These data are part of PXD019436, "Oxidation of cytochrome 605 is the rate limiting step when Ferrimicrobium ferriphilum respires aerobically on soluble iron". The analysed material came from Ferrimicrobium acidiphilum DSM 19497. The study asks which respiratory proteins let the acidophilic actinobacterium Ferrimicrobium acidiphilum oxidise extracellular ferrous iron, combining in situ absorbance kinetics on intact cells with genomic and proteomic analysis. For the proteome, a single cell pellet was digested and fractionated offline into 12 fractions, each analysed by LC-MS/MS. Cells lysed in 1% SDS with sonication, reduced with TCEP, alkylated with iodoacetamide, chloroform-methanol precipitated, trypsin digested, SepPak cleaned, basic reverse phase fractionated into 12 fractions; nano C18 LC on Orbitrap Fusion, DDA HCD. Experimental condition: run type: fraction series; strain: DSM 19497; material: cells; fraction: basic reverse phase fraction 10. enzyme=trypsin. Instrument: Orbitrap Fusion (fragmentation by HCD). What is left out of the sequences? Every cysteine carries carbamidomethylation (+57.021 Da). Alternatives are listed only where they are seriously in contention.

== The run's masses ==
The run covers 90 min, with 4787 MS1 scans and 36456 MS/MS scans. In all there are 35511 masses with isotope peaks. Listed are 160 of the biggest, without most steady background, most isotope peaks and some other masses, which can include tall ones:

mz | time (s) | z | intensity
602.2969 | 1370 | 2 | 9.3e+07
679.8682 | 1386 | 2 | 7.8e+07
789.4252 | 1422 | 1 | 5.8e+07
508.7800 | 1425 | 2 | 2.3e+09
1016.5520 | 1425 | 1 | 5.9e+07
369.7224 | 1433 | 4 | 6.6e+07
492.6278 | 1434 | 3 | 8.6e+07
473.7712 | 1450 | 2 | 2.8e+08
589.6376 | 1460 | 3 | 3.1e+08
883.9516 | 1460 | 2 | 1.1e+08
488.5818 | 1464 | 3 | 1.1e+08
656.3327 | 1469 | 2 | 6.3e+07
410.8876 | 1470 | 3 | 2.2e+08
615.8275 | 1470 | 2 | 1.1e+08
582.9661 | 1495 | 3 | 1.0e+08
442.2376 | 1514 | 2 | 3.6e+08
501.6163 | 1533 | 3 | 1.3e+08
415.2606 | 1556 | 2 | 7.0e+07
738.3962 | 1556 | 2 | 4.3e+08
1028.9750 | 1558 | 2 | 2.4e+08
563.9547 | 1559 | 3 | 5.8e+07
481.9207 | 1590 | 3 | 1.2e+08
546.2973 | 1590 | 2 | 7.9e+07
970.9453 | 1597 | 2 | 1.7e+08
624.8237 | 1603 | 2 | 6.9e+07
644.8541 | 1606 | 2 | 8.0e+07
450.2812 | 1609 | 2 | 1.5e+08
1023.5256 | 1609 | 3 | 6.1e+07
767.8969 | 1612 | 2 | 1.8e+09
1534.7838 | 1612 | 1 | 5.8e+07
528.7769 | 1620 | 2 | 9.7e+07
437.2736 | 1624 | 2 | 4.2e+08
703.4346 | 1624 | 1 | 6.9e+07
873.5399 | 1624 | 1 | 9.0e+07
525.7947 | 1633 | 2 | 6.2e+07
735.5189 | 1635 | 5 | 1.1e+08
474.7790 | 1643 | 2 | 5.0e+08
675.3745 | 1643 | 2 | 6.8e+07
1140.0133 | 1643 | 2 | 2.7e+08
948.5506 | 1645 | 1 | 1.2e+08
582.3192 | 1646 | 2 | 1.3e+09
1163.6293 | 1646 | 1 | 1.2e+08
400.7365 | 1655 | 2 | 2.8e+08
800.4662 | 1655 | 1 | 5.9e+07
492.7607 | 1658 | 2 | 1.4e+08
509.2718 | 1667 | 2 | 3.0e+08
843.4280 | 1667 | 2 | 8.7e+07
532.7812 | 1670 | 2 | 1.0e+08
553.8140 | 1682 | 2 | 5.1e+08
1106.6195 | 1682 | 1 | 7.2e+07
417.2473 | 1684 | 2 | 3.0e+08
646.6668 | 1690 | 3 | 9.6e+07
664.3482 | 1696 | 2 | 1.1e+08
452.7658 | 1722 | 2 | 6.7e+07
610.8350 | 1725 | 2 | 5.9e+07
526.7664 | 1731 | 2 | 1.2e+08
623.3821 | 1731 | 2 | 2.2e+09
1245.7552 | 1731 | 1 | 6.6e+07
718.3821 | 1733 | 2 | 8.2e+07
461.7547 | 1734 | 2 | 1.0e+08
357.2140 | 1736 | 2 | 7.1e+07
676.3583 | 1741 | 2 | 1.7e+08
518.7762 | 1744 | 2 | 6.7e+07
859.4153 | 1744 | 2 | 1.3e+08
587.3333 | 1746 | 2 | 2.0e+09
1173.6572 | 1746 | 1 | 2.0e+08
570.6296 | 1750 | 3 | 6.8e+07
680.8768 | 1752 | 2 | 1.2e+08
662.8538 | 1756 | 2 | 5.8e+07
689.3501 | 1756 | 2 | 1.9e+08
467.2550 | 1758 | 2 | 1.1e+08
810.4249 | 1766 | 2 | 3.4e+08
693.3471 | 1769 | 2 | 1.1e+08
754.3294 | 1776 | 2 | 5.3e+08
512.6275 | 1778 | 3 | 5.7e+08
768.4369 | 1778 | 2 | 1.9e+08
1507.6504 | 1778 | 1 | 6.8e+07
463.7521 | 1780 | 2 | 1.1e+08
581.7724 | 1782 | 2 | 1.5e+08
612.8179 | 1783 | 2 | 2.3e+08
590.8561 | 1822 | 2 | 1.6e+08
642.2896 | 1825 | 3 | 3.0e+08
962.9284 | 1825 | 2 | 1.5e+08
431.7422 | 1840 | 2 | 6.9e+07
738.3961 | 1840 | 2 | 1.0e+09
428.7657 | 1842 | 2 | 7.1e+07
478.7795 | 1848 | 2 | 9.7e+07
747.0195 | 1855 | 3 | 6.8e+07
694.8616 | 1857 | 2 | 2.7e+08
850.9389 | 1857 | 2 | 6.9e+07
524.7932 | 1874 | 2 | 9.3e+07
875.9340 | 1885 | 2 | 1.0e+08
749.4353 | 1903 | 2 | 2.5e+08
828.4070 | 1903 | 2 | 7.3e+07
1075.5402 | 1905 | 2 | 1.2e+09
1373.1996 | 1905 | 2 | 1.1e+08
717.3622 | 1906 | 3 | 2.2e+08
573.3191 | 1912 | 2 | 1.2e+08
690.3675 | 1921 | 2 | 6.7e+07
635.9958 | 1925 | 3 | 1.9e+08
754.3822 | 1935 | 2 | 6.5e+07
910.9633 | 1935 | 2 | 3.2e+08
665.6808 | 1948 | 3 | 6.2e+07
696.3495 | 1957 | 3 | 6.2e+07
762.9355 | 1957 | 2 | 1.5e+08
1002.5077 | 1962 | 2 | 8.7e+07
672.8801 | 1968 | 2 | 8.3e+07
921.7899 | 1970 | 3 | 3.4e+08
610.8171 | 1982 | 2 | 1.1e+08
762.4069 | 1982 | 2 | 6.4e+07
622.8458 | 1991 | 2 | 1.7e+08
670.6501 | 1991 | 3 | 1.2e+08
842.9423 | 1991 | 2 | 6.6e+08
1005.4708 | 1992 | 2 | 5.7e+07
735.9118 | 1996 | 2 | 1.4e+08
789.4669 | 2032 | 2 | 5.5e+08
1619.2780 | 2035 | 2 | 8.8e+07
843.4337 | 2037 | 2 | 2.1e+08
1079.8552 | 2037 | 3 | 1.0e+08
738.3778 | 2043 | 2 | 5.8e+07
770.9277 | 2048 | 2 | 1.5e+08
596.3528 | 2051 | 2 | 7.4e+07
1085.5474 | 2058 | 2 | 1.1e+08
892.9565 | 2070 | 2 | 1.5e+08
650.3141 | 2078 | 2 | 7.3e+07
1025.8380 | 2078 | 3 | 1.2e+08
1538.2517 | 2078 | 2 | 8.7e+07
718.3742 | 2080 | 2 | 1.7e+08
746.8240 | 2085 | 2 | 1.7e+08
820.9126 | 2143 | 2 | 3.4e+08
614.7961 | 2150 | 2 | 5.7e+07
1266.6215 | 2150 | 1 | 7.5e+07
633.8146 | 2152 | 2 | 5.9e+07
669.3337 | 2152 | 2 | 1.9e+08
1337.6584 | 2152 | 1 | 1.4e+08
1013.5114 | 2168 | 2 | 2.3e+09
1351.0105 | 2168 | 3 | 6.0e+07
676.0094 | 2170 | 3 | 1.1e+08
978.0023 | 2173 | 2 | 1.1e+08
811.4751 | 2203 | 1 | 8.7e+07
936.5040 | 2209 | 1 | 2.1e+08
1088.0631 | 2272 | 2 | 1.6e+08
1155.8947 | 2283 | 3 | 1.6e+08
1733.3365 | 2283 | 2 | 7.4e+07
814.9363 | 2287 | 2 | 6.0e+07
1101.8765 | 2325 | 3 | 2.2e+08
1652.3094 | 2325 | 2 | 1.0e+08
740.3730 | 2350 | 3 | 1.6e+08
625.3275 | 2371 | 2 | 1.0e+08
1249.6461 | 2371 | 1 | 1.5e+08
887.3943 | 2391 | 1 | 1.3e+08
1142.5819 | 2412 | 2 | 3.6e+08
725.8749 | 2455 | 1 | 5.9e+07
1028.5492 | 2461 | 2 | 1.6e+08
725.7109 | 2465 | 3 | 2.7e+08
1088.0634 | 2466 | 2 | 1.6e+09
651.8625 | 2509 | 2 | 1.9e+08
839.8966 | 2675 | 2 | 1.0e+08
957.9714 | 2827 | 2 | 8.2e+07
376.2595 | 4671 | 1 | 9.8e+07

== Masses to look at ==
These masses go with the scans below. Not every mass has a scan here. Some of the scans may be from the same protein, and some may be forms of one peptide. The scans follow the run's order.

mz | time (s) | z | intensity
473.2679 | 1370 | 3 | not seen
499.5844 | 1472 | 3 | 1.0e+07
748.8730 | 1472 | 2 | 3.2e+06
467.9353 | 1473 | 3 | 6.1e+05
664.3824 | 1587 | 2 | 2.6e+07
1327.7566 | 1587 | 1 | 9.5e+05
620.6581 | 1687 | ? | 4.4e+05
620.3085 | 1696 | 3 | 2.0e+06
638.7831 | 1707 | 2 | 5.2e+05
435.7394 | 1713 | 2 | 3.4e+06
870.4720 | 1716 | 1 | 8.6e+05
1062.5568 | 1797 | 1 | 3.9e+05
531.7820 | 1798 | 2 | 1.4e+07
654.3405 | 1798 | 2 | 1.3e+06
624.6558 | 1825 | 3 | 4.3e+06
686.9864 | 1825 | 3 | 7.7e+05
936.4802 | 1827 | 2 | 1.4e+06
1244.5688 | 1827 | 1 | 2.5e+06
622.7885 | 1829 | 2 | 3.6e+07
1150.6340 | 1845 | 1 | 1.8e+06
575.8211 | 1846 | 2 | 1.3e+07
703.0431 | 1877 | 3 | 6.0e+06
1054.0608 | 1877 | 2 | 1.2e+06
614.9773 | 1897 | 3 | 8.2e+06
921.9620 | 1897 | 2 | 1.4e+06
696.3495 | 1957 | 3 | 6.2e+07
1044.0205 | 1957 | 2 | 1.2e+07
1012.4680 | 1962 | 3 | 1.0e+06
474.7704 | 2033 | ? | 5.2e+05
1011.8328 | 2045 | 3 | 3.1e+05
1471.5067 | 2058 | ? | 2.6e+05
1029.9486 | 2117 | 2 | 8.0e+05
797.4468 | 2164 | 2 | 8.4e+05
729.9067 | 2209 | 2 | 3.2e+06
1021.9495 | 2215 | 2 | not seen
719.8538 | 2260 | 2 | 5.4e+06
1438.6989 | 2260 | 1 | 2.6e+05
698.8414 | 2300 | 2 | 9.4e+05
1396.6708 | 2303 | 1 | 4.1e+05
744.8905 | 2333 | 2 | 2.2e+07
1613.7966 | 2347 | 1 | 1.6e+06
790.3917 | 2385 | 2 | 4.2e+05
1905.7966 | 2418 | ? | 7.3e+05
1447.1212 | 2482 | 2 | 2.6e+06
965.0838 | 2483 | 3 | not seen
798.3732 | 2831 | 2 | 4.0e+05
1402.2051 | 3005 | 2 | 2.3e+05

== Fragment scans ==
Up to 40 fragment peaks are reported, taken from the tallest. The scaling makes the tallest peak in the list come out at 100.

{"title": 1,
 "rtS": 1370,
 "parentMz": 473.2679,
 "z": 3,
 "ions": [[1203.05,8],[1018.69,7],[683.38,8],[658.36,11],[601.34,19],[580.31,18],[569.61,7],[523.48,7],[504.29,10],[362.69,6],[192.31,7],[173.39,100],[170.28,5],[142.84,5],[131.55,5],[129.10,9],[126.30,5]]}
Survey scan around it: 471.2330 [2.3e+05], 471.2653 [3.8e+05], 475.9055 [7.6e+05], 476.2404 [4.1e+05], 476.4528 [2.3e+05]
Explained peaks:
129.10: b2²⁺
504.29: y4
601.34: y5
658.36: y6
Peptide matches:
1. KKLDQFGPPM(ox)IK - 90%

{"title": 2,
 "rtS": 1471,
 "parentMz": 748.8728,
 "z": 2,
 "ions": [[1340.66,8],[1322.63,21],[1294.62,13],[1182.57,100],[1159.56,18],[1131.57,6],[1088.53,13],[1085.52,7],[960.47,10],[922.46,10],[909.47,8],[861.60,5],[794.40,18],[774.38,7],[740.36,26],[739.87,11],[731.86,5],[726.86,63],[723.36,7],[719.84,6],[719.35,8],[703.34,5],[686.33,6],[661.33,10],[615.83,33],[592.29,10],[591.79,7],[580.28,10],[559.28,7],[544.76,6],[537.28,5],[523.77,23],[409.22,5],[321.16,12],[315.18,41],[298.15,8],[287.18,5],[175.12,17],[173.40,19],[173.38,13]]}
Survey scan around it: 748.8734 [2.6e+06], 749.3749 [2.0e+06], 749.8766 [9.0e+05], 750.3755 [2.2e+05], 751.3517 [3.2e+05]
Explained peaks:
175.12: y1
287.18: a3
298.15: b3-NH3
315.18: b3
321.16: y2-NH3
409.22: y3
537.28: y4
544.76: b9²⁺
580.28: b10²⁺
591.79: y9²⁺
661.33: y10-NH3²⁺
686.33: b6-NH3
703.34: b6
723.36: y5
739.87: parent-H2O²⁺
740.36: parent-NH3²⁺
774.38: b7
794.40: y6
922.46: y7
960.47: b8
1085.52: y8
1088.53: b9
1131.57: a10
1159.56: b10
1182.57: y9
1294.62: a11
1322.63: b11
Peptide matches:
1. TGRPYQAWQAYR - 99%

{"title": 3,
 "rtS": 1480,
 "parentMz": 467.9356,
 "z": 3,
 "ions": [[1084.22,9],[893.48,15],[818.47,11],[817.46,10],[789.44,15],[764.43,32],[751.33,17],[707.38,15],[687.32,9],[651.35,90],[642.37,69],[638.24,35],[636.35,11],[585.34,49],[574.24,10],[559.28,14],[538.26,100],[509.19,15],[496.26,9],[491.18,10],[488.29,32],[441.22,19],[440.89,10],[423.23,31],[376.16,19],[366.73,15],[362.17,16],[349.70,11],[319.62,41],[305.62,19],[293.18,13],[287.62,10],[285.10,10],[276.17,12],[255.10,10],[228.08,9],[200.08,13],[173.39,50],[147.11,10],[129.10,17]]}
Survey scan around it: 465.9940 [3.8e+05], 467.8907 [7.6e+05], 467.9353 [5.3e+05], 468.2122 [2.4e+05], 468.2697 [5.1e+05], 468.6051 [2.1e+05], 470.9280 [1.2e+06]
Relative to scan 1, the neutral mass is about 16.00 Da lighter. The peaks in common include scan 1's b2²⁺. Shifted by that mass: that scan's y4 to 488.29, y5 to 585.34, y6 to 642.37.
Explained peaks:
129.10: b2²⁺
147.11: y1
293.18: y5²⁺
488.29: y4
585.34: y5
642.37: y6
789.44: y7
817.46: b7
Peptide matches:
1. KKLDQFGPPMIK - 99%
Likely interfering peptide: M(ox)HSHELLDFTR [z=3] - y2 276.17, b2 285.10, y3 423.23, b4 509.19, y4 538.26, b5 638.24, y5 651.35, y6 764.43, y7 893.48

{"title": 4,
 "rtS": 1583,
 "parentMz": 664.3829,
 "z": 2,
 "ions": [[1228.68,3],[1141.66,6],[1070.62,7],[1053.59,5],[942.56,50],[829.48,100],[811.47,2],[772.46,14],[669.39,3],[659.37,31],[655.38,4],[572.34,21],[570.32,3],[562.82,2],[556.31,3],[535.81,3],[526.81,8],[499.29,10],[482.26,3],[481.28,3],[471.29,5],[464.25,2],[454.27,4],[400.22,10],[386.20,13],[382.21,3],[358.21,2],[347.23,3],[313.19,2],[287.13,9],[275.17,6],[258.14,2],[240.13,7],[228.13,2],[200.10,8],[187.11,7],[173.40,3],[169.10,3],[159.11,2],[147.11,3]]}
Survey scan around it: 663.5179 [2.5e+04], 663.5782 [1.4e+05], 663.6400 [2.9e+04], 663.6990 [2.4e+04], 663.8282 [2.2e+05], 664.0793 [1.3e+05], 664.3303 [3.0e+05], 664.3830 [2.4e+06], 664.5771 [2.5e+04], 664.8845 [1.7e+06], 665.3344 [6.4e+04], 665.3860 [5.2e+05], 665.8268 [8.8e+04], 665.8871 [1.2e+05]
Explained peaks:
147.11: y1
159.11: a2
169.10: b2-H2O
187.11: b2
200.10: internal AQ
240.13: b3-H2O
258.14: b3
287.13: internal SAQ
313.19: internal AQL
347.23: y3
358.21: a4
386.20: b4
400.22: internal SAQL
471.29: a5
481.28: b5-H2O
482.26: b5-NH3
499.29: b5
526.81: y10-H2O²⁺
535.81: y10²⁺
556.31: b6
562.82: y11-NH3²⁺
572.34: y5
655.38: parent-H2O²⁺
659.37: y6
669.39: b7
772.46: y7
811.47: y8-H2O
829.48: y8
942.56: y9
1053.59: y10-NH3
1070.62: y10
1141.66: y11
1228.68: y12
Peptide matches:
1. VSAQLGLSPQTVK - 99%

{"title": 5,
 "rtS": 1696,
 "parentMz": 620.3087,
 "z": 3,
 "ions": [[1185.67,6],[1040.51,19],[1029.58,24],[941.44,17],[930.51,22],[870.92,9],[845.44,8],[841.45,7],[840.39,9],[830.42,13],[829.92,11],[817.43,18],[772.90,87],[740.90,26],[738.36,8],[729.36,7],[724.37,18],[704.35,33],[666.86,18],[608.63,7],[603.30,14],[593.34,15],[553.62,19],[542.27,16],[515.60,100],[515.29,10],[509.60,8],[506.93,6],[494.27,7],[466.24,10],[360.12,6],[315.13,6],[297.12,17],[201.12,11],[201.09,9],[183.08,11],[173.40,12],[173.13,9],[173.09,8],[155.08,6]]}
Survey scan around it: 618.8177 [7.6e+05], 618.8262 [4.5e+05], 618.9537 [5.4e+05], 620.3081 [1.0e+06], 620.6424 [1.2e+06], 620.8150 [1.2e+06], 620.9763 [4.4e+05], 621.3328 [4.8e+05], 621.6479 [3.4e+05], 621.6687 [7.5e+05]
Explained peaks:
173.09: a2
183.08: b2-H2O
201.09: b2
297.12: b3-H2O
315.13: b3
360.12: internal PDM(ox)
466.24: y3
515.29: y8²⁺
515.60: y13³⁺
553.62: y14³⁺
593.34: y10²⁺
603.30: y4
666.86: y11²⁺
704.35: y5
724.37: y12²⁺
740.90: y13-CH4SO²⁺
772.90: y13²⁺
817.43: y6
829.92: y14²⁺
830.42: y14²⁺+i
930.51: y7
1029.58: y8
1185.67: y10
Peptide matches:
1. EANPDM(ox)GVVLITHYQR - 99%

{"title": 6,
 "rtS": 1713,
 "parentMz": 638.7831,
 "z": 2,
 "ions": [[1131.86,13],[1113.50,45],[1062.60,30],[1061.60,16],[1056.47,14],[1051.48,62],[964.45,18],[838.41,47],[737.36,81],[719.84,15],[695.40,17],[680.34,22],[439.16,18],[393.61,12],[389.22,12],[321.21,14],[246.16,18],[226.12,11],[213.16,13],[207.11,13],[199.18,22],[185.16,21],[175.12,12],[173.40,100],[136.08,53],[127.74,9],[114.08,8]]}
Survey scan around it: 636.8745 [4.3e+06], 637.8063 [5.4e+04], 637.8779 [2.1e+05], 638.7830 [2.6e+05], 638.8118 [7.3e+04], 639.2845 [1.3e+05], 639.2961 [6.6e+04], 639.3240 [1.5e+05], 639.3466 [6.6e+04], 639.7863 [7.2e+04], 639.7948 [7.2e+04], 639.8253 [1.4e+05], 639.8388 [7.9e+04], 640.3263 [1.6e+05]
Explained peaks:
136.08: Y immonium
175.12: y1
246.16: y2
439.16: b3
680.34: y6
737.36: y7
838.41: y8
1056.47: y9
1113.50: y10
Peptide matches:
1. YGW(diox)TGSFAEAR - 90%

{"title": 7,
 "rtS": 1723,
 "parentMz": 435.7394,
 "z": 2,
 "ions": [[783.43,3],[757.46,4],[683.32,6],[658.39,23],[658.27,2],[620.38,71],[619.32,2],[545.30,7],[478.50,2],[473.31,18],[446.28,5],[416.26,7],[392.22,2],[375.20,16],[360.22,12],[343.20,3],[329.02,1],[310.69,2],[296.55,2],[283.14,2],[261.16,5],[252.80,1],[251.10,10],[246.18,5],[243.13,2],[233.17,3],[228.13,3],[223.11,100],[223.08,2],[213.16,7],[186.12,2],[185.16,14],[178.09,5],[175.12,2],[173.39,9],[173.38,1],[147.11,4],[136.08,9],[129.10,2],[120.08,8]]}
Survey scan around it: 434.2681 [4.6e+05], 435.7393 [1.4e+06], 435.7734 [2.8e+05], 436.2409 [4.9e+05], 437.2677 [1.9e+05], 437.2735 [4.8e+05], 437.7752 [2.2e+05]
Explained peaks:
120.08: F immonium
129.10: y1-H2O
136.08: Y immonium
147.11: y1
223.11: a2
228.13: internal LN
233.17: internal FL-CO
246.18: y2
251.10: b2
261.16: internal FL
310.69: y5²⁺
343.20: y3-NH3
360.22: y3
375.20: internal FLN
392.22: y6²⁺
473.31: y4
620.38: y5
783.43: y6
Peptide matches:
1. SYFLNVK - 99%

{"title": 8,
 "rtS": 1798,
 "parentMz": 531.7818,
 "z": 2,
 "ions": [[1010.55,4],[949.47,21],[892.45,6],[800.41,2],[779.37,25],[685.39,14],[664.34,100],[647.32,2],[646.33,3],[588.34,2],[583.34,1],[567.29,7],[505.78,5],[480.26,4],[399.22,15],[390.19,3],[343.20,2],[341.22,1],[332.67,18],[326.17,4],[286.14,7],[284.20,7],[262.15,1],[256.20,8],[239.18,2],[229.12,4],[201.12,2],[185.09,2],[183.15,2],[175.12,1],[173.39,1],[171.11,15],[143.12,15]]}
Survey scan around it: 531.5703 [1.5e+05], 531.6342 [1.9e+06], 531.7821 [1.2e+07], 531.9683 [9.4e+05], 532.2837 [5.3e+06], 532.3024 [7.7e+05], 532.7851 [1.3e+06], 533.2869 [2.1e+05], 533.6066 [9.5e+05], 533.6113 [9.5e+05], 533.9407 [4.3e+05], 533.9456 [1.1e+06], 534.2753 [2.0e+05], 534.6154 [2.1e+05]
Explained peaks:
143.12: a2
171.11: b2
175.12: y1
185.09: internal PS
201.12: internal LD-CO
229.12: internal LD
256.20: a3
262.15: y2
284.20: b3
286.14: internal GLD
326.17: internal LDP
332.67: y6²⁺
390.19: y7²⁺
399.22: b4
480.26: y4
567.29: y5
646.33: y6-H2O
664.34: y6
779.37: y7
892.45: y8
949.47: y9
Peptide matches:
1. LGLDPSFASR - 99%

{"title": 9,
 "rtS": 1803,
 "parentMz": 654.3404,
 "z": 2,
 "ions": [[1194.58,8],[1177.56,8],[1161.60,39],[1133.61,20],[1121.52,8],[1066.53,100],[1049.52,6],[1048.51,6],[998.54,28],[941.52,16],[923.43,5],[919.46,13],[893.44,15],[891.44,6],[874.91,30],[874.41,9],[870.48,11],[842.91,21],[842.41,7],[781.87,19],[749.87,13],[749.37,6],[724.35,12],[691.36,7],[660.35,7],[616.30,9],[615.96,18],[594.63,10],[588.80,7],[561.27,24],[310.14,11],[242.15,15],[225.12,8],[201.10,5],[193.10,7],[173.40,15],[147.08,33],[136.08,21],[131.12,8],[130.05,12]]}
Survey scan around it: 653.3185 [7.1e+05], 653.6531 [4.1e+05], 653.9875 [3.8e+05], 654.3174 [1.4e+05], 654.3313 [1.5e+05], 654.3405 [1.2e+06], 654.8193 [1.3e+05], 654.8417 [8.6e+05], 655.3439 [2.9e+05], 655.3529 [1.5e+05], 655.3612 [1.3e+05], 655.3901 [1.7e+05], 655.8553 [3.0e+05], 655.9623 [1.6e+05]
Explained peaks:
130.05: y1-NH3
136.08: Y immonium
147.08: y1
225.12: b2-NH3
242.15: b2
310.14: y2
588.80: y10-H2O²⁺
660.35: b5
870.48: b7
919.46: y8
941.52: b8
998.54: b9
1048.51: y9-H2O
1049.52: y9-H2O+i
1066.53: y9
1133.61: a10
1161.60: b10
1177.56: y10-NH3
1194.58: y10
Peptide matches:
1. IQFDRPIAGYQ - 99%

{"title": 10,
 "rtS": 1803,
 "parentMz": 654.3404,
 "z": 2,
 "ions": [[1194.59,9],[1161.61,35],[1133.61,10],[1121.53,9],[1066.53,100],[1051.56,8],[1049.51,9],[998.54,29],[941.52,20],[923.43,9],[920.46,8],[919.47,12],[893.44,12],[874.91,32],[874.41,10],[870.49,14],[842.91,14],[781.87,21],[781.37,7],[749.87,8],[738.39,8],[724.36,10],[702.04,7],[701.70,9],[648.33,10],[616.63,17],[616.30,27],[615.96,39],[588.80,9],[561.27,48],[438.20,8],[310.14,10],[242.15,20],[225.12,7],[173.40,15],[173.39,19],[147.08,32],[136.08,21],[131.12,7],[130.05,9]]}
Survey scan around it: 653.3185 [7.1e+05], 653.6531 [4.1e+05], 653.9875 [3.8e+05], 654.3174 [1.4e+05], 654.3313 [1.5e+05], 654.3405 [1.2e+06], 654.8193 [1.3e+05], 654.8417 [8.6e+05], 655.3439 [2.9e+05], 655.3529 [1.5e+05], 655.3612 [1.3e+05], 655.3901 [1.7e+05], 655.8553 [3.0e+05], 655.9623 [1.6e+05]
The same precursor as scan 9 and at about the same time. The peaks in common include scan 9's b8, b9, b10, y1, y2, y8, y9 and y10.
Explained peaks:
130.05: y1-NH3
136.08: Y immonium
147.08: y1
225.12: b2-NH3
242.15: b2
310.14: y2
438.20: y4
588.80: y10-H2O²⁺
648.33: y6
870.49: b7
919.47: y8
941.52: b8
998.54: b9
1049.51: y9-NH3
1066.53: y9
1133.61: a10
1161.61: b10
1194.59: y10
Peptide matches:
1. IQFDRPIAGYQ - 99%

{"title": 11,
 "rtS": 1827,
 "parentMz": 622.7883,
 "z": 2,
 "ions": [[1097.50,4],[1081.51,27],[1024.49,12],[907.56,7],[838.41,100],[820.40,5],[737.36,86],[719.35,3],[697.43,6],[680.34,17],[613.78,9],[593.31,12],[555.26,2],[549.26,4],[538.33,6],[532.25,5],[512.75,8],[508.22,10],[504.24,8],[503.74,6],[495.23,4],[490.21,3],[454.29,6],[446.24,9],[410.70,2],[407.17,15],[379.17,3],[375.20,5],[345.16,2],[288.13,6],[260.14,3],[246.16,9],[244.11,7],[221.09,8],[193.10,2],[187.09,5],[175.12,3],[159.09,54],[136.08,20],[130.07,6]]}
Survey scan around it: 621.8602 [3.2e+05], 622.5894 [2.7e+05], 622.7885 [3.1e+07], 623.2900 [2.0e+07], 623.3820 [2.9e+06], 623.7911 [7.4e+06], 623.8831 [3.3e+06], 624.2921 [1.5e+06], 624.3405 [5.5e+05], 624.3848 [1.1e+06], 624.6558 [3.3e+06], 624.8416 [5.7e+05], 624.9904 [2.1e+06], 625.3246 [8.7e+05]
Relative to scan 6, the neutral mass is about 31.99 Da lighter. Shared peaks include scan 6's y1, y2, y6, y7 and y8. Shifted by that mass: scan 6's b3 to 407.17, y9 to 1024.49, y10 to 1081.51.
Explained peaks:
136.08: Y immonium
159.09: W immonium
175.12: y1
193.10: a2
221.09: b2
244.11: internal GW
246.16: y2
260.14: internal WT-CO
288.13: internal WT
345.16: internal GWT
375.20: y3
407.17: b3
410.70: y8-H2O²⁺
446.24: y4
490.21: b4-H2O
503.74: y9-H2O²⁺
504.24: y9-NH3²⁺
508.22: b4
512.75: y9²⁺
532.25: y10-H2O²⁺
593.31: y5
613.78: parent-H2O²⁺
680.34: y6
719.35: y7-H2O
737.36: y7
820.40: y8-H2O
838.41: y8
1024.49: y9
1081.51: y10
Peptide matches:
1. YGWTGSFAEAR - 99%

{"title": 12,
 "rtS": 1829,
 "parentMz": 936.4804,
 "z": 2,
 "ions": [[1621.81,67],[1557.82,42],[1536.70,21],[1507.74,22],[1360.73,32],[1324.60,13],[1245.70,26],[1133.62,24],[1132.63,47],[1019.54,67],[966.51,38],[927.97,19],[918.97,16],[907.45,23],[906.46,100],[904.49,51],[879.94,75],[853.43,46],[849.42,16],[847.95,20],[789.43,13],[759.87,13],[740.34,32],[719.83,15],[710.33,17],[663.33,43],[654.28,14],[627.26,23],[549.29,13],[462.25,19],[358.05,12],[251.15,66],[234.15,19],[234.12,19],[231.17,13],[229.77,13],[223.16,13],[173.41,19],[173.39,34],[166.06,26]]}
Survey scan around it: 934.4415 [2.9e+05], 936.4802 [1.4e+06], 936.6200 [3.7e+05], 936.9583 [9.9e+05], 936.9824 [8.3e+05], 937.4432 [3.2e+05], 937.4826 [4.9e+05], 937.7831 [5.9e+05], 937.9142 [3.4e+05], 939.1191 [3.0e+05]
Explained peaks:
223.16: a2
234.15: y2
251.15: b2
462.25: y4
549.29: y5
627.26: b5
663.33: y6
740.34: b6
789.43: b7-CH4SO
849.42: y8
853.43: b7
879.94: y16²⁺
904.49: parent-CH4SO²⁺
906.46: y9
927.97: parent-NH3²⁺
966.51: b8
1019.54: y10
1132.63: y11
1245.70: y12
1360.73: y13
1557.82: y15-CH4SO
1621.81: y15
Peptide matches:
1. IHNM(ox)DLLLGSVNSDLSK - 99%

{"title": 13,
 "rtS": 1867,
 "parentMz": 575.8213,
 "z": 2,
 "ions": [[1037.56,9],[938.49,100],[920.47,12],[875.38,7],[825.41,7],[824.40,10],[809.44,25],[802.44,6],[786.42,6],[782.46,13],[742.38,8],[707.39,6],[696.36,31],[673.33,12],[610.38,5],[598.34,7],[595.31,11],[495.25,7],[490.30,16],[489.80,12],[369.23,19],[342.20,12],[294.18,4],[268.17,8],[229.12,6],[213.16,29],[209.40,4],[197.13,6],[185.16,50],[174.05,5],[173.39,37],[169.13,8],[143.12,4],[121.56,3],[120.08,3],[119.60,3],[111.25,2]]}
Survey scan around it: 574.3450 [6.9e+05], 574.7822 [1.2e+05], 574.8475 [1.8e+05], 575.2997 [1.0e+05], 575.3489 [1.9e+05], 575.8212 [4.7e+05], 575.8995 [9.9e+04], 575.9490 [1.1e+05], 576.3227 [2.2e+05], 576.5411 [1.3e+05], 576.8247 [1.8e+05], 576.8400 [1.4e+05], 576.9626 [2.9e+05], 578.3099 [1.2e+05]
Explained peaks:
120.08: F immonium
185.16: a2
213.16: b2
229.12: internal VE
294.18: y2
342.20: b3
595.31: y5
696.36: y6
809.44: y7
920.47: y8-H2O
938.49: y8
1037.56: y9
Peptide matches:
1. LVELTATEFK - 99%

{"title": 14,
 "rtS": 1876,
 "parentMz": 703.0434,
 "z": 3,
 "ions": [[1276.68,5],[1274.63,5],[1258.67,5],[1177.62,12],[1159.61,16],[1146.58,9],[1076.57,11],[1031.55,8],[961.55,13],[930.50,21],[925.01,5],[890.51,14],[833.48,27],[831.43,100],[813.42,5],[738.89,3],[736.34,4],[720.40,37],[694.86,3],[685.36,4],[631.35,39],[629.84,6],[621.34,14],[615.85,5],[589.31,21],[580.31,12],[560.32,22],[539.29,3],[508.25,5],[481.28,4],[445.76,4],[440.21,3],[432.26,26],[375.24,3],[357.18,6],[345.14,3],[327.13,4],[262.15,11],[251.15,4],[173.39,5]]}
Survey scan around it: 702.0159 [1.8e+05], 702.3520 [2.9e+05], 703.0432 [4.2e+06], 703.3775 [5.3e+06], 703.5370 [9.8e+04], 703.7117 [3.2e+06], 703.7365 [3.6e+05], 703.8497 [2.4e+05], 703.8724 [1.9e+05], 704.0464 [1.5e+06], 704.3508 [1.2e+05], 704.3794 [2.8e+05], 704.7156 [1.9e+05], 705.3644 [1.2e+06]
Explained peaks:
251.15: b2
262.15: y2
345.14: internal GADT
357.18: internal LGAD
375.24: y3
432.26: y4
445.76: b8²⁺
481.28: b9²⁺
508.25: b4
560.32: y5
580.31: b11-H2O²⁺
589.31: b11²⁺
621.34: b5
629.84: b12-H2O²⁺
631.35: y6
685.36: y7-NH3
720.40: b6
738.89: b14²⁺
813.42: y8-H2O
831.43: y8
890.51: b8
930.50: y9
961.55: b9
1031.55: y10
1076.57: b10
1146.58: y11
1159.61: b11-H2O
1177.62: b11
1258.67: b12-H2O
1274.63: y13
1276.68: b12
Peptide matches:
1. IHEQLVLGADTVEAAQGISR - 99%

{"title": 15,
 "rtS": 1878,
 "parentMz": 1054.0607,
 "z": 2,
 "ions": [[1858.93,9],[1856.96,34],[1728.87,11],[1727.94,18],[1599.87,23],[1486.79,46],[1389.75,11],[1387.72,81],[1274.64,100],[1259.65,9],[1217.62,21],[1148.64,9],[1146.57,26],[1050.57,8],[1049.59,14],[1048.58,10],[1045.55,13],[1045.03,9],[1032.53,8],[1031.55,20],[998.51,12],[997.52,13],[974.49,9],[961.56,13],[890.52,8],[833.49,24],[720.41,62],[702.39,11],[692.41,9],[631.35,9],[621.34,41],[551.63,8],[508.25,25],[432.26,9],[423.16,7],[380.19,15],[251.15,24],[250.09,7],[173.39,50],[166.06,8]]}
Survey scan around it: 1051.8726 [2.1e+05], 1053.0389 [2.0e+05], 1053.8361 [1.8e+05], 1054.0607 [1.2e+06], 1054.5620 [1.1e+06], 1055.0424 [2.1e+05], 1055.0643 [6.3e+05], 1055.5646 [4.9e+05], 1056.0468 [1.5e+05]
Same neutral mass as scan 14, in a different charge state and at about the same time. The peaks in common include that scan's b6, b8, b9, y4, y6, y10, y11 and y13.
Explained peaks:
251.15: b2
380.19: b3
432.26: y4
508.25: b4
621.34: b5
631.35: y6
692.41: a6
702.39: y7
720.41: b6
833.49: b7
890.52: b8
961.56: b9
997.52: y19²⁺
1031.55: y10
1045.55: parent-NH3²⁺
1146.57: y11
1217.62: y12
1259.65: b12-NH3
1274.64: y13
1387.72: y14
1486.79: y15
1599.87: y16
1727.94: y17
1856.96: y18
Peptide matches:
1. IHEQLVLGADTVEAAQGISR - 99%

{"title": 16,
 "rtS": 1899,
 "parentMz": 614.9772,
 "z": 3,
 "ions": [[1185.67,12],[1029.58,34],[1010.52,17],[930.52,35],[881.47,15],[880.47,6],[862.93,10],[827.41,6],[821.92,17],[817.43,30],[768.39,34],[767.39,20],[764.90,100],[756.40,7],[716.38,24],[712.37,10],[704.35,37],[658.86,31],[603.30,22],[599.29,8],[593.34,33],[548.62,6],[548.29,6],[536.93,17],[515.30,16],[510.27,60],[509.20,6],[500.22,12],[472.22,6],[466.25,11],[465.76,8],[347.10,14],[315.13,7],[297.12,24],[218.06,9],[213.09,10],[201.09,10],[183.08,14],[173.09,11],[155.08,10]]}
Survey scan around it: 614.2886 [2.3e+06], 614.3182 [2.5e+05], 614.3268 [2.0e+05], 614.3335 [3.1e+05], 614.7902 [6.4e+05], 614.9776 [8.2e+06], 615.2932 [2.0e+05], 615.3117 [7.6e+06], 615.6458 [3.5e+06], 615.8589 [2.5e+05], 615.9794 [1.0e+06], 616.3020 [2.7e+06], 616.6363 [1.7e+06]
Compared with scan 5, the neutral mass is about 15.99 Da lighter. The peaks in common include that scan's y4, y5, y6, y7, y8, y8²⁺, y10 and y10²⁺. Moved by the same mass, divided by the ion's charge: that scan's y11²⁺ to 658.86, y12²⁺ to 716.38, y13²⁺ to 764.90, y13³⁺ to 510.27, y14²⁺ to 821.92.
Explained peaks:
173.09: a2
183.08: b2-H2O
201.09: b2
213.09: internal PD
297.12: b3-H2O
315.13: b3
465.76: y7²⁺
466.25: y3
500.22: internal PDMGV
509.20: b5-H2O
510.27: y13³⁺
515.30: y8²⁺
548.29: y14³⁺
548.62: y14³⁺+i
593.34: y10²⁺
599.29: internal PDMGVV
603.30: y4
658.86: y11²⁺
704.35: y5
716.38: y12²⁺
764.90: y13²⁺
817.43: y6
821.92: y14²⁺
930.52: y7
1029.58: y8
1185.67: y10
Peptide matches:
1. EANPDMGVVLITHYQR - 99%

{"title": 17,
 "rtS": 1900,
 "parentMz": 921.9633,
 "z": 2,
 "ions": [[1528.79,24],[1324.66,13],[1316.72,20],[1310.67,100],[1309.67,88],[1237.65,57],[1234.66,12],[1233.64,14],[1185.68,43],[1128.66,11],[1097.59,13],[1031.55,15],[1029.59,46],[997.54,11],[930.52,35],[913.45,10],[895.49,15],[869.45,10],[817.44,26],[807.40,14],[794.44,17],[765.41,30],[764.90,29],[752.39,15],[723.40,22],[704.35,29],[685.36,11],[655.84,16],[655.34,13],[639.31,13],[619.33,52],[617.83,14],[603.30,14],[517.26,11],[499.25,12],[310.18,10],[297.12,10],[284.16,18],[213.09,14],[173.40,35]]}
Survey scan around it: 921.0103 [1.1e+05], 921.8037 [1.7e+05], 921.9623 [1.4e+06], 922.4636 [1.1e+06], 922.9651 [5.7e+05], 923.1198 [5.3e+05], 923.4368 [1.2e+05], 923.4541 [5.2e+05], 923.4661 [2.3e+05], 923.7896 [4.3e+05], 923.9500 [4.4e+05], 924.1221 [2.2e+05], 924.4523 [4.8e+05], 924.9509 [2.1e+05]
Same neutral mass as scan 16, in a different charge state and at about the same time. The peaks in common include that scan's y4, y5, y6, y7, y8, y10 and y13²⁺.
Explained peaks:
297.12: b3-H2O
603.30: y4
704.35: y5
764.90: y13²⁺
765.41: y13²⁺+i
817.44: y6
913.45: parent-NH3²⁺
930.52: y7
1029.59: y8
1128.66: y9
1185.68: y10
1316.72: y11
1528.79: y13
Peptide matches:
1. EANPDMGVVLITHYQR - 99%

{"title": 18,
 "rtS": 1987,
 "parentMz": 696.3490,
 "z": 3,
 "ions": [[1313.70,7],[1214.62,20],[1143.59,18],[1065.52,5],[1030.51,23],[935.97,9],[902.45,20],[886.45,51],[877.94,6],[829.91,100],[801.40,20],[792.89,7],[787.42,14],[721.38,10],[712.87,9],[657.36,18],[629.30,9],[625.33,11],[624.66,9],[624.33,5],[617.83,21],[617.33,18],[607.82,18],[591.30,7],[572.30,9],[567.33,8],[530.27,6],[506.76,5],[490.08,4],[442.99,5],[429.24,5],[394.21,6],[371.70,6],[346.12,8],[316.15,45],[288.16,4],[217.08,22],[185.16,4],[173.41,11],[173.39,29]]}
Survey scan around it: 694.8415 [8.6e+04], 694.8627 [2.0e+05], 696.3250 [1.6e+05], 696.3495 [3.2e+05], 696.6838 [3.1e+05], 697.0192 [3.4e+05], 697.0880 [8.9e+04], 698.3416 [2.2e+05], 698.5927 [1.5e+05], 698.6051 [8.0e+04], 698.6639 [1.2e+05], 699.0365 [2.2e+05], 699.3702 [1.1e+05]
Explained peaks:
217.08: b2
288.16: a3
316.15: b3
346.12: internal GCQ
394.21: y7²⁺
429.24: b4
506.76: y9-H2O²⁺
567.33: y5
572.30: y10²⁺
591.30: y16³⁺
607.82: y11²⁺
624.33: y17³⁺
624.66: y17³⁺+i
657.36: y12²⁺
712.87: y13-NH3²⁺
721.38: y13²⁺
787.42: y7
792.89: y14-NH3²⁺
801.40: y14²⁺
829.91: y15²⁺
877.94: y16-NH3²⁺
886.45: y16²⁺
902.45: y8
935.97: y17²⁺
1030.51: y9
1143.59: y10
1214.62: y11
1313.70: y12
Peptide matches:
1. TDVLGCQVALQDGYHALAR - 99%

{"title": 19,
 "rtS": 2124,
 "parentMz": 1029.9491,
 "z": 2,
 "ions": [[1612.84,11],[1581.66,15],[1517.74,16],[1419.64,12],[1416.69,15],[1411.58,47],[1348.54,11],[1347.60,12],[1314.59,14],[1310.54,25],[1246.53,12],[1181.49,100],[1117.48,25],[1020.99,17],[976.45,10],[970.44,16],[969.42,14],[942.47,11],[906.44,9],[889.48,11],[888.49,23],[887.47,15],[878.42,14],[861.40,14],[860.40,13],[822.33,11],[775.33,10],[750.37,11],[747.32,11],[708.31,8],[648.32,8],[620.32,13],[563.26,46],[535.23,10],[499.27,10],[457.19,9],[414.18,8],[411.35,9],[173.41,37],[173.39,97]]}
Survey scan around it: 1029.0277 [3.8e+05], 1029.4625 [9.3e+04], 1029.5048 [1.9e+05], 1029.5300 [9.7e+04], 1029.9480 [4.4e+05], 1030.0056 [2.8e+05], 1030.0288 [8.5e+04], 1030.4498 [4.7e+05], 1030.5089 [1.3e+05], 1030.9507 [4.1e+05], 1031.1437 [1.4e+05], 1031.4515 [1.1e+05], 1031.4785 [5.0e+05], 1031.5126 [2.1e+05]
Explained peaks:
499.27: y5-CH4SO
535.23: b5
563.26: y5
620.32: a6
648.32: b6
747.32: y7-H2O
822.33: y8
860.40: b8-H2O
878.42: b8
969.42: y9
1181.49: y11
1246.53: y12-CH4SO
1310.54: y12
1411.58: y13
1581.66: y15
Peptide matches:
1. IGCFGLTEPDFGSDPSGM(ox)R - 90%

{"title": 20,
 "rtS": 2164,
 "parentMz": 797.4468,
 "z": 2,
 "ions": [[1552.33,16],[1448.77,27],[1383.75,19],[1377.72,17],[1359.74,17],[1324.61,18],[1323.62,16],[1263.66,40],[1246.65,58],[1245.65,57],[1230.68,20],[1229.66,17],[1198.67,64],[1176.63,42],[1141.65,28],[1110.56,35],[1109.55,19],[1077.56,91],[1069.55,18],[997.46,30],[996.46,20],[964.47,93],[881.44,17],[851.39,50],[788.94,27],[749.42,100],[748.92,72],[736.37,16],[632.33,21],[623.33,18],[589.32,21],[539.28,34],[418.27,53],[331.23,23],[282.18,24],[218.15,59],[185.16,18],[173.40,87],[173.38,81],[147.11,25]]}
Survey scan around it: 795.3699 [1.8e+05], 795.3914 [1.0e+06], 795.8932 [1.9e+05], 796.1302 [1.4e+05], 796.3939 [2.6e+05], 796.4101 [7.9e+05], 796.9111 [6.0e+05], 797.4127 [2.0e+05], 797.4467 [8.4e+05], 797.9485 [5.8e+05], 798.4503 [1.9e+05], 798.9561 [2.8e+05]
Explained peaks:
147.11: y1
218.15: y2
331.23: y3
418.27: y4
589.32: b6-H2O
736.37: b7
748.92: y14²⁺
749.42: y14²⁺+i
788.94: parent-NH3²⁺
851.39: b8
964.47: b9
1077.56: b10
1176.63: b11
1229.66: y11
1245.65: b12-H2O
1246.65: b12-NH3
1263.66: b12
Peptide matches:
1. PPGINQEDLLVSIAK - 99%

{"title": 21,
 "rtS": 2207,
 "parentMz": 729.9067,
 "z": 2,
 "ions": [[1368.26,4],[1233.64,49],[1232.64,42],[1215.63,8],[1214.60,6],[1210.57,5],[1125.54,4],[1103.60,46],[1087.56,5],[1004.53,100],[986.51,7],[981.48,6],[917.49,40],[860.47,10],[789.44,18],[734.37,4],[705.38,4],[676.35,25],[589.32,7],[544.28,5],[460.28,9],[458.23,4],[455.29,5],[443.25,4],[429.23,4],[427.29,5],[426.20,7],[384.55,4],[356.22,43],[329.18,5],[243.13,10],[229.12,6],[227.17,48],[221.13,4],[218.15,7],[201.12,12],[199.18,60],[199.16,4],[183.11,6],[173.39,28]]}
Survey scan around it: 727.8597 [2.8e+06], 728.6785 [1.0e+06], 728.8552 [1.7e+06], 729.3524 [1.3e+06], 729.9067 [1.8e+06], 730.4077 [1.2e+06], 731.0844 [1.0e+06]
Explained peaks:
199.18: a2
201.12: y2-NH3
218.15: y2
227.17: b2
229.12: internal EV
243.13: internal LE
329.18: y3-H2O
356.22: b3
427.29: a4
443.25: y4-NH3
455.29: b4
460.28: y4
589.32: y5
676.35: y6
789.44: y7
860.47: y8
917.49: y9
1004.53: y10
1103.60: y11
1232.64: y12
1233.64: y12+i
Peptide matches:
1. LLEVSGALSQ(deam)LQ(deam)AK - 99%

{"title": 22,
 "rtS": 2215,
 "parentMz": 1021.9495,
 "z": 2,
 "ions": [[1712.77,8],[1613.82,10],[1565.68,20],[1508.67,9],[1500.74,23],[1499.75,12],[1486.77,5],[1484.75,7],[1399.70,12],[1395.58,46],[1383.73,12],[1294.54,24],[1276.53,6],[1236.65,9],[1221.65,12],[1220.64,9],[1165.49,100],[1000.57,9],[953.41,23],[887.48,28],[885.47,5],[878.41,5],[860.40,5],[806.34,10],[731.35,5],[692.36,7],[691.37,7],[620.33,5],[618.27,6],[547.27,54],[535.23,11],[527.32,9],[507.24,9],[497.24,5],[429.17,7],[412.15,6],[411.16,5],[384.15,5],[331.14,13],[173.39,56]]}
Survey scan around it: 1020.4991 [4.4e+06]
Relative to scan 19, the neutral mass is about 16.00 Da lighter. Recurring here: scan 19's b5 and b8. Shifted by that mass: that scan's y5 to 547.27, y8 to 806.34, y9 to 953.41, y11 to 1165.49, y12 to 1294.54.
Explained peaks:
331.14: b3
507.24: a5
535.23: b5
547.27: y5
731.35: b7-H2O
806.34: y8
860.40: b8-H2O
878.41: b8
953.41: y9
1165.49: y11
1276.53: y12-H2O
1294.54: y12
1395.58: y13
1508.67: y14
1565.68: y15
1712.77: y16
Peptide matches:
1. IGCFGLTEPDFGSDPSGMR - 99%

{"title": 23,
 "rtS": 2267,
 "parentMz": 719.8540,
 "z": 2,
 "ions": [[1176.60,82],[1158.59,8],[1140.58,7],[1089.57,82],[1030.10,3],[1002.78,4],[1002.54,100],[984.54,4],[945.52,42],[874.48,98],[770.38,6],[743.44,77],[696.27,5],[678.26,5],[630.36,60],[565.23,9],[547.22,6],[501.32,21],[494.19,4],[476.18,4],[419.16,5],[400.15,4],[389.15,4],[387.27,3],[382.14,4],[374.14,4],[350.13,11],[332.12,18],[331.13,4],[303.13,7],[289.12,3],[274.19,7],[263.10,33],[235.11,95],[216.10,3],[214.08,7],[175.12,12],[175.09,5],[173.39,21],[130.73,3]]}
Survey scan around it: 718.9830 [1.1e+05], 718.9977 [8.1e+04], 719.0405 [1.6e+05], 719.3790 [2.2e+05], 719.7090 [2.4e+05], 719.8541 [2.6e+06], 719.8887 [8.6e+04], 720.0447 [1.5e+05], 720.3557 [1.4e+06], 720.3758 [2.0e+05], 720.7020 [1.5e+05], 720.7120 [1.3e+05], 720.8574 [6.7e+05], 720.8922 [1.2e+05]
Explained peaks:
175.12: y1
216.10: internal SGA
235.11: a2
263.10: b2
274.19: y2
303.13: internal SSGA
332.12: b3-H2O
350.13: b3
387.27: y3
419.16: b4-H2O
476.18: b5-H2O
494.19: b5
501.32: y4
547.22: b6-H2O
565.23: b6
630.36: y5
678.26: b7-H2O
696.27: b7
743.44: y6
874.48: y7
945.52: y8
984.54: y9-H2O
1002.54: y9
1089.57: y10
1158.59: y11-H2O
1176.60: y11
Peptide matches:
1. DFSSGAMIENIVR - 99%

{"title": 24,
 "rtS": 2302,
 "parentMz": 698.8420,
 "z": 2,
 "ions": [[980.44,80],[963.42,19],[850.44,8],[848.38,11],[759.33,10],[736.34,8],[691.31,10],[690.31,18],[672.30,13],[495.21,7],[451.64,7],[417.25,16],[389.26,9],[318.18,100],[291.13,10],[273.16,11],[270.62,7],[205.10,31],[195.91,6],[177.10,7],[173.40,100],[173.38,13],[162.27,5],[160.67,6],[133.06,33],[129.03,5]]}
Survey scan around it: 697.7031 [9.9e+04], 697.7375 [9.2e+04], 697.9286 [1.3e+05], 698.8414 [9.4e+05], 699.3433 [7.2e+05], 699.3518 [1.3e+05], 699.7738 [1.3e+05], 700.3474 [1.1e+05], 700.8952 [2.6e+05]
Explained peaks:
133.06: y1
177.10: a2
205.10: b2
291.13: y3
318.18: b3
389.26: a4
417.25: b4
495.21: y5
963.42: y10-NH3
980.44: y10
Peptide matches:
1. GFIVPTDTAGFSAN - 85%

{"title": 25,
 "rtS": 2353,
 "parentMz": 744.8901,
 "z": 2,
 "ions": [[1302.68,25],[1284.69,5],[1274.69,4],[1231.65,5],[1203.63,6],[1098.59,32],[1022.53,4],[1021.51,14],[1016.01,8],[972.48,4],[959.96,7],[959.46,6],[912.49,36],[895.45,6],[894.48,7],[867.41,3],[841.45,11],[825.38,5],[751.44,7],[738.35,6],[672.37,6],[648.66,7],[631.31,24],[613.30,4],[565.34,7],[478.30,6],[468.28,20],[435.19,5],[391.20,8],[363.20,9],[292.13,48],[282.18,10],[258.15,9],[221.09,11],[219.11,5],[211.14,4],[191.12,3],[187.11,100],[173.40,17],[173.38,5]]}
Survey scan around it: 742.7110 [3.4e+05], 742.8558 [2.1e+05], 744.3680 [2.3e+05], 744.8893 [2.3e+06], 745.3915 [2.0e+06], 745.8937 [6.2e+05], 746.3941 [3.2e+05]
Explained peaks: no ion series assigned
Peptide matches: no reliable match

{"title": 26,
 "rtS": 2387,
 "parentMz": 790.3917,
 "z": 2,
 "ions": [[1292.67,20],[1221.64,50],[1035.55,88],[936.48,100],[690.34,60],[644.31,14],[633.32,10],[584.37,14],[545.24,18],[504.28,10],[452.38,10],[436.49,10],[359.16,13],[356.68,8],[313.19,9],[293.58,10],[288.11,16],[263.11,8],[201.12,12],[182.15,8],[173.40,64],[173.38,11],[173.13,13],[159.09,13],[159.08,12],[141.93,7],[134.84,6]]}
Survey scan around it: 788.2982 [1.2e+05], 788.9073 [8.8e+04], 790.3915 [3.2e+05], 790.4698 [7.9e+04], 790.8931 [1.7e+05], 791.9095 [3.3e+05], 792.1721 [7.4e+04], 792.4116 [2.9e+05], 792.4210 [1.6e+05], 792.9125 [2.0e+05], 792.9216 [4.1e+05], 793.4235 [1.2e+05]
Explained peaks:
159.08: b2
159.09: W immonium
173.13: internal LS-CO
201.12: internal LS
359.16: b4
504.28: y4
545.24: b5
633.32: y5
644.31: b6
690.34: y6
936.48: y8
1035.55: y9
1221.64: y10
1292.67: y11
Peptide matches:
1. SAQ(deam)AWVFVGELSER - 98%

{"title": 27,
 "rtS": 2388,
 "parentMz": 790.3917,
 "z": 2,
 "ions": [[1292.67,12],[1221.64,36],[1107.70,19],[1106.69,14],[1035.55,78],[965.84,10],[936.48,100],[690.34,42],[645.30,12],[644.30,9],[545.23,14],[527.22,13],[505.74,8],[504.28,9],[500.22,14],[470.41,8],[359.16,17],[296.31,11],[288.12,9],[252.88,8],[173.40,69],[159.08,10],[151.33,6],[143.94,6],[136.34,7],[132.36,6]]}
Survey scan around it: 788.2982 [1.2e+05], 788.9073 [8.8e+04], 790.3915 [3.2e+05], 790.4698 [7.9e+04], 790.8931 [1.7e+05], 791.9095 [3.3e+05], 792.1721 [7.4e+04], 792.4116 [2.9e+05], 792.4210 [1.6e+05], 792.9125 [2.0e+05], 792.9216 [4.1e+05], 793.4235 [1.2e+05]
Same precursor as scan 26 and at about the same time. Shared peaks include that scan's b5, b6, y4, y6, y8, y9, y10 and y11.
Explained peaks:
159.08: b2
288.12: b3
359.16: b4
504.28: y4
527.22: b5-H2O
545.23: b5
644.30: b6
690.34: y6
936.48: y8
1035.55: y9
1221.64: y10
1292.67: y11
Peptide matches:
1. SAQ(deam)AWVFVGELSER - 98%

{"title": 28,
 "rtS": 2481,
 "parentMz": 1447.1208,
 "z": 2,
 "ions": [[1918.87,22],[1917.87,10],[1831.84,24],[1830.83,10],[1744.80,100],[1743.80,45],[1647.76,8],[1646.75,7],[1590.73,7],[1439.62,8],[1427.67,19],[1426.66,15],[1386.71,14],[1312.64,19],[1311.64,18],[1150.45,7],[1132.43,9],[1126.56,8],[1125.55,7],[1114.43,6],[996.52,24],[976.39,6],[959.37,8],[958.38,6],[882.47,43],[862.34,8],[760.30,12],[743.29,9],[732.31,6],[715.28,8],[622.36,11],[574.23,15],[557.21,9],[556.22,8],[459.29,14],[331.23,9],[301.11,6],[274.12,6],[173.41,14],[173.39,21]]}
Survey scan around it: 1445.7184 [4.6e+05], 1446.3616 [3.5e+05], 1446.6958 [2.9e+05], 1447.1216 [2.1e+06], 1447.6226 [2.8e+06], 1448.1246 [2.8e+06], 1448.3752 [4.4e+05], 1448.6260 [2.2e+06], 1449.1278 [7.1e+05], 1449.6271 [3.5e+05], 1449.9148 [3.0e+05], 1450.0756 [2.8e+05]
Explained peaks:
274.12: b2
301.11: internal GNQ(deam)
331.23: y3
459.29: y4
556.22: b5-H2O
574.23: b5
622.36: y5
732.31: a6
760.30: b6
882.47: y7
976.39: b8
996.52: y8
1125.55: y9
1126.56: y9+i
1132.43: b10-H2O
1150.45: b10
1311.64: y10
1312.64: y10+i
1426.66: y11
1427.67: y11+i
1646.75: y13
1647.76: y13+i
1743.80: y14
1830.83: y15
1917.87: y16
1918.87: y16+i
Peptide matches:
1. SWGNQ(deam)WSESSPGYDWENPYYQALK - 60%
2. SWGN(deam)QWSESSPGYDWENPYYQALK - 35%
The site of the modification is ambiguous.

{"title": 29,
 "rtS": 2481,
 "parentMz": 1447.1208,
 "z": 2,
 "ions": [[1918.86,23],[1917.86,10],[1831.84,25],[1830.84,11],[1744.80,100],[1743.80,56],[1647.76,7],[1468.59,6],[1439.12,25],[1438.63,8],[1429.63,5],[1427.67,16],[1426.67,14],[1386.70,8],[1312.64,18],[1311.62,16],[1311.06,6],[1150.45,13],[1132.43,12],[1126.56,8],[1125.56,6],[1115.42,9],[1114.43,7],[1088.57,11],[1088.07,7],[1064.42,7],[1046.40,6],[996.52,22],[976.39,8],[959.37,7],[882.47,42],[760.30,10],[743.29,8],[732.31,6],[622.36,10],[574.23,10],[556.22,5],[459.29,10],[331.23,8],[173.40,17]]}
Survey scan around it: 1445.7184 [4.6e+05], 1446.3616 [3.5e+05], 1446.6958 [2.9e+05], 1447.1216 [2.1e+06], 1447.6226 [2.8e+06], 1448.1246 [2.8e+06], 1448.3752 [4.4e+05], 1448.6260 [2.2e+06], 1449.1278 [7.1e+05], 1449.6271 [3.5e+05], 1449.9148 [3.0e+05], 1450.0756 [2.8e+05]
Explained peaks:
331.23: y3
459.29: y4
556.22: b5-H2O
574.23: b5
622.36: y5
732.31: a6
760.30: b6
882.47: y7
976.39: b8
996.52: y8
1125.56: y9
1126.56: y9+i
1132.43: b10-H2O
1150.45: b10
1426.67: y11
1427.67: y11+i
1743.80: y14
1744.80: y14+i
1830.84: y15
1831.84: y15+i
1917.86: y16
1918.86: y16+i
Peptide matches:
1. SWGNQ(deam)WSESSPGYDWENPYYQALK - 50%
2. SWGN(deam)QWSESSPGYDWENPYYQALK - 45%
The site of the modification is ambiguous.

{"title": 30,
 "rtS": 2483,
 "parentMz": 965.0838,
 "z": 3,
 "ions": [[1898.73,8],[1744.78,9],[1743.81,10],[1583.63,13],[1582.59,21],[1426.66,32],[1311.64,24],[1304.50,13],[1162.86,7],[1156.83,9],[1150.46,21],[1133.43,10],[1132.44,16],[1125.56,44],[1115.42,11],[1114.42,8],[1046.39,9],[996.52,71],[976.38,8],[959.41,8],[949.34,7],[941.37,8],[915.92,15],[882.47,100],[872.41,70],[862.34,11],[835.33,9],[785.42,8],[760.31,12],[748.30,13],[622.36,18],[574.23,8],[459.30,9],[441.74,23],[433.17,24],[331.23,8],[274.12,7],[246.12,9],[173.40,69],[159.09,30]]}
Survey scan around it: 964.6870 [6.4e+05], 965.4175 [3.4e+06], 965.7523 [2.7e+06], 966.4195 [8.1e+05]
Explained peaks:
159.09: W immonium
246.12: a2
274.12: b2
331.23: y3
433.17: internal PGYD
441.74: y7²⁺
459.30: y4
574.23: b5
622.36: y5
748.30: internal PGYDWE
760.31: b6
785.42: y6
872.41: y14²⁺
882.47: y7
915.92: y15²⁺
959.41: parent-NH3³⁺
976.38: b8
996.52: y8
1046.39: b9-NH3
1125.56: y9
1132.44: b10-H2O
1133.43: b10-NH3
1150.46: b10
1304.50: b12
1311.64: y10
1426.66: y11
1582.59: b14
1743.81: y14
Peptide matches:
1. SWGNQ(deam)WSESSPGYDWENPYYQALK - 55%
2. SWGN(deam)QWSESSPGYDWENPYYQALK - 45%
The site of the modification is ambiguous.

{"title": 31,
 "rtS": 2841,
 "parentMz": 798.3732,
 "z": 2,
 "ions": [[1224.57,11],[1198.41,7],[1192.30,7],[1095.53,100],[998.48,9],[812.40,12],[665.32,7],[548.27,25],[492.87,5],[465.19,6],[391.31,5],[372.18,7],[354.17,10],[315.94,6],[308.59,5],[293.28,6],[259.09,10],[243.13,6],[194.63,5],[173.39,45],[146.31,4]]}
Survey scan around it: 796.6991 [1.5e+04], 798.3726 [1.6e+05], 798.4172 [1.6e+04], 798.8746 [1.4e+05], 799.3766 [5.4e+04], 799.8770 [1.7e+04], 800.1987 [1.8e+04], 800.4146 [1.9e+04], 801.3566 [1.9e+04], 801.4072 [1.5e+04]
Explained peaks:
243.13: internal EL
259.09: b2
354.17: b3-H2O
372.18: b3
548.27: y8²⁺
665.32: y5
812.40: y6
998.48: y7
1095.53: y8
1224.57: y9
Peptide matches:
1. EELEPWFDDLFR - 99%

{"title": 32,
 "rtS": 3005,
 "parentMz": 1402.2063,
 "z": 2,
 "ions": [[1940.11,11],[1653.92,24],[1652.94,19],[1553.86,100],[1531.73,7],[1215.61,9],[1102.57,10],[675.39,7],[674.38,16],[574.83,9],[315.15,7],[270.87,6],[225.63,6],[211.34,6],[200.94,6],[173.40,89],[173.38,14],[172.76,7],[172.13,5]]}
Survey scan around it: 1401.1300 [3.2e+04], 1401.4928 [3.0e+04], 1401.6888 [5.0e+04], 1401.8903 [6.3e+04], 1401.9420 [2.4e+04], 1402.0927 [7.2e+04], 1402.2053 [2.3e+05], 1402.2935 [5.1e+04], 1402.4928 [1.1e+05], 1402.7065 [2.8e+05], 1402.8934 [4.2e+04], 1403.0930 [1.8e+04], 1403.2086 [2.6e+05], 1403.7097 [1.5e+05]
Explained peaks:
674.38: y6
1102.57: y10
1553.86: y14
1652.94: y15
Peptide matches:
1. GSGISSDMESTVVPQLLAEIDGVETLR - 60%

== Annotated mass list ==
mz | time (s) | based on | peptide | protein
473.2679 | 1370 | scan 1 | KKLDQFGPPM(ox)IK | tcrX
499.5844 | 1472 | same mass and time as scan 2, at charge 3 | TGRPYQAWQAYR | sunS1
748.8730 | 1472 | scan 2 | TGRPYQAWQAYR | sunS1
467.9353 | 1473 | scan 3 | KKLDQFGPPMIK | tcrX
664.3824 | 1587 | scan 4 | VSAQLGLSPQTVK | Uncharacterized protein (A0A0D8FRP0)
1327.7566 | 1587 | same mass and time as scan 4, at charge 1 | VSAQLGLSPQTVK | Uncharacterized protein (A0A0D8FRP0)
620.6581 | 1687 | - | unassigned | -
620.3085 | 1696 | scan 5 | EANPDM(ox)GVVLITHYQR | sufC1
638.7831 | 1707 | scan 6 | YGW(diox)TGSFAEAR | sunS1
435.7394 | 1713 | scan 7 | SYFLNVK | mpa
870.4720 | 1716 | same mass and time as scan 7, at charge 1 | SYFLNVK | mpa
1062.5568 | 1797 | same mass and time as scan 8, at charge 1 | LGLDPSFASR | sufC1
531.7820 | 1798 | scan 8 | LGLDPSFASR | sufC1
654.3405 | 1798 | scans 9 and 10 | IQFDRPIAGYQ | mmgC4
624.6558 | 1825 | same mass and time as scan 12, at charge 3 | IHNM(ox)DLLLGSVNSDLSK | Uncharacterized protein (A0A0D8FRP0)
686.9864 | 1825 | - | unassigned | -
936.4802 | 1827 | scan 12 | IHNM(ox)DLLLGSVNSDLSK | Uncharacterized protein (A0A0D8FRP0)
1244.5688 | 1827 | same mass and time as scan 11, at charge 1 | YGWTGSFAEAR | sunS1
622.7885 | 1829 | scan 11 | YGWTGSFAEAR | sunS1
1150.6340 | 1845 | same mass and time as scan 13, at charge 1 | LVELTATEFK | tcrX
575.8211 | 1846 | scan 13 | LVELTATEFK | tcrX
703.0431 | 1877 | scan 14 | IHEQLVLGADTVEAAQGISR | sunS1
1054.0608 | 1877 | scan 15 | IHEQLVLGADTVEAAQGISR | sunS1
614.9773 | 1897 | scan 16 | EANPDMGVVLITHYQR | sufC1
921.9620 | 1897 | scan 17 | EANPDMGVVLITHYQR | sufC1
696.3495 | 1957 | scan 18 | TDVLGCQVALQDGYHALAR | Uncharacterized protein (A0A0D8FRP0)
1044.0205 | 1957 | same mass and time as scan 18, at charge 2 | TDVLGCQVALQDGYHALAR | Uncharacterized protein (A0A0D8FRP0)
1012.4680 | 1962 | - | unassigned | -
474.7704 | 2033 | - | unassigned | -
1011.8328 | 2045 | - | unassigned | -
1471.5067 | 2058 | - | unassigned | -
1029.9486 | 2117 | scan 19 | IGCFGLTEPDFGSDPSGM(ox)R | mmgC4
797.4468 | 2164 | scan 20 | PPGINQEDLLVSIAK | mpa
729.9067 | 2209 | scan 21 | LLEVSGALSQ(deam)LQ(deam)AK | mpa
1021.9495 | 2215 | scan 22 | IGCFGLTEPDFGSDPSGMR | mmgC4
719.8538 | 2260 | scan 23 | DFSSGAMIENIVR | mpa
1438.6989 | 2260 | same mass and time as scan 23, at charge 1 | DFSSGAMIENIVR | mpa
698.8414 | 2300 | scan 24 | GFIVPTDTAGFSAN | mmgC4
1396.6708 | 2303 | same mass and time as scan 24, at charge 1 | GFIVPTDTAGFSAN | mmgC4
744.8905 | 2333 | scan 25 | unassigned | -
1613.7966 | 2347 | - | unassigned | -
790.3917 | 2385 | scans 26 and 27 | SAQ(deam)AWVFVGELSER | sunS1
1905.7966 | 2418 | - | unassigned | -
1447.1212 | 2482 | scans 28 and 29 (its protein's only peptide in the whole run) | SWGNQ(deam)WSESSPGYDWENPYYQALK (site uncertain) | Uncharacterized protein (A0A0D8FVZ7) (rests on one peptide)
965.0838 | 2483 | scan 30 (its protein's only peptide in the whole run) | SWGNQ(deam)WSESSPGYDWENPYYQALK (site uncertain) | Uncharacterized protein (A0A0D8FVZ7) (rests on one peptide)
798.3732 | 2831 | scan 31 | EELEPWFDDLFR | sunS1
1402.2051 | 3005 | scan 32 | GSGISSDMESTVVPQLLAEIDGVETLR (uncertain) | mpa, if the peptide is right

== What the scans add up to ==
- Scans 1, 3 and 13: 2 peptides of Putative transcriptional regulatory protein TcrX (tcrX, A0A0D8FY53). These scans cover residues 160-169 and 212-223 of its 240 residues.
- Scans 2, 6, 11, 14, 15, 26, 27 and 31: 5 peptides of SPBc2 prophage-derived glycosyltransferase SunS (sunS1, A0A0D8FWE2). These scans cover residues 36-61, 86-97, 155-165 and 244-263 of its 498 residues.
- Scans 4, 12 and 18: 3 peptides of Uncharacterized protein (FEAC_24890, A0A0D8FRP0). These scans cover residues 66-84 and 174-203 of its 218 residues.
- Scans 5, 8, 16 and 17: 2 peptides of Vegetative protein 296 (sufC1, A0A0D8FYZ6). These scans cover residues 132-141 and 194-209 of its 251 residues.
- Scans 7, 20, 21 and 23: 4 peptides of AAA ATPase forming ring-shaped complexes (mpa, A0A0D8FXC0). These scans cover residues 48-61, 299-305, 485-497 and 512-526 of its 582 residues. Scan 32 may belong here too.
- Scans 9, 10, 19, 22 and 24: 3 peptides of Acyl-CoA dehydrogenase (mmgC4, A0A0D8FS98). These scans cover residues 133-151, 191-204 and 276-286 of its 391 residues.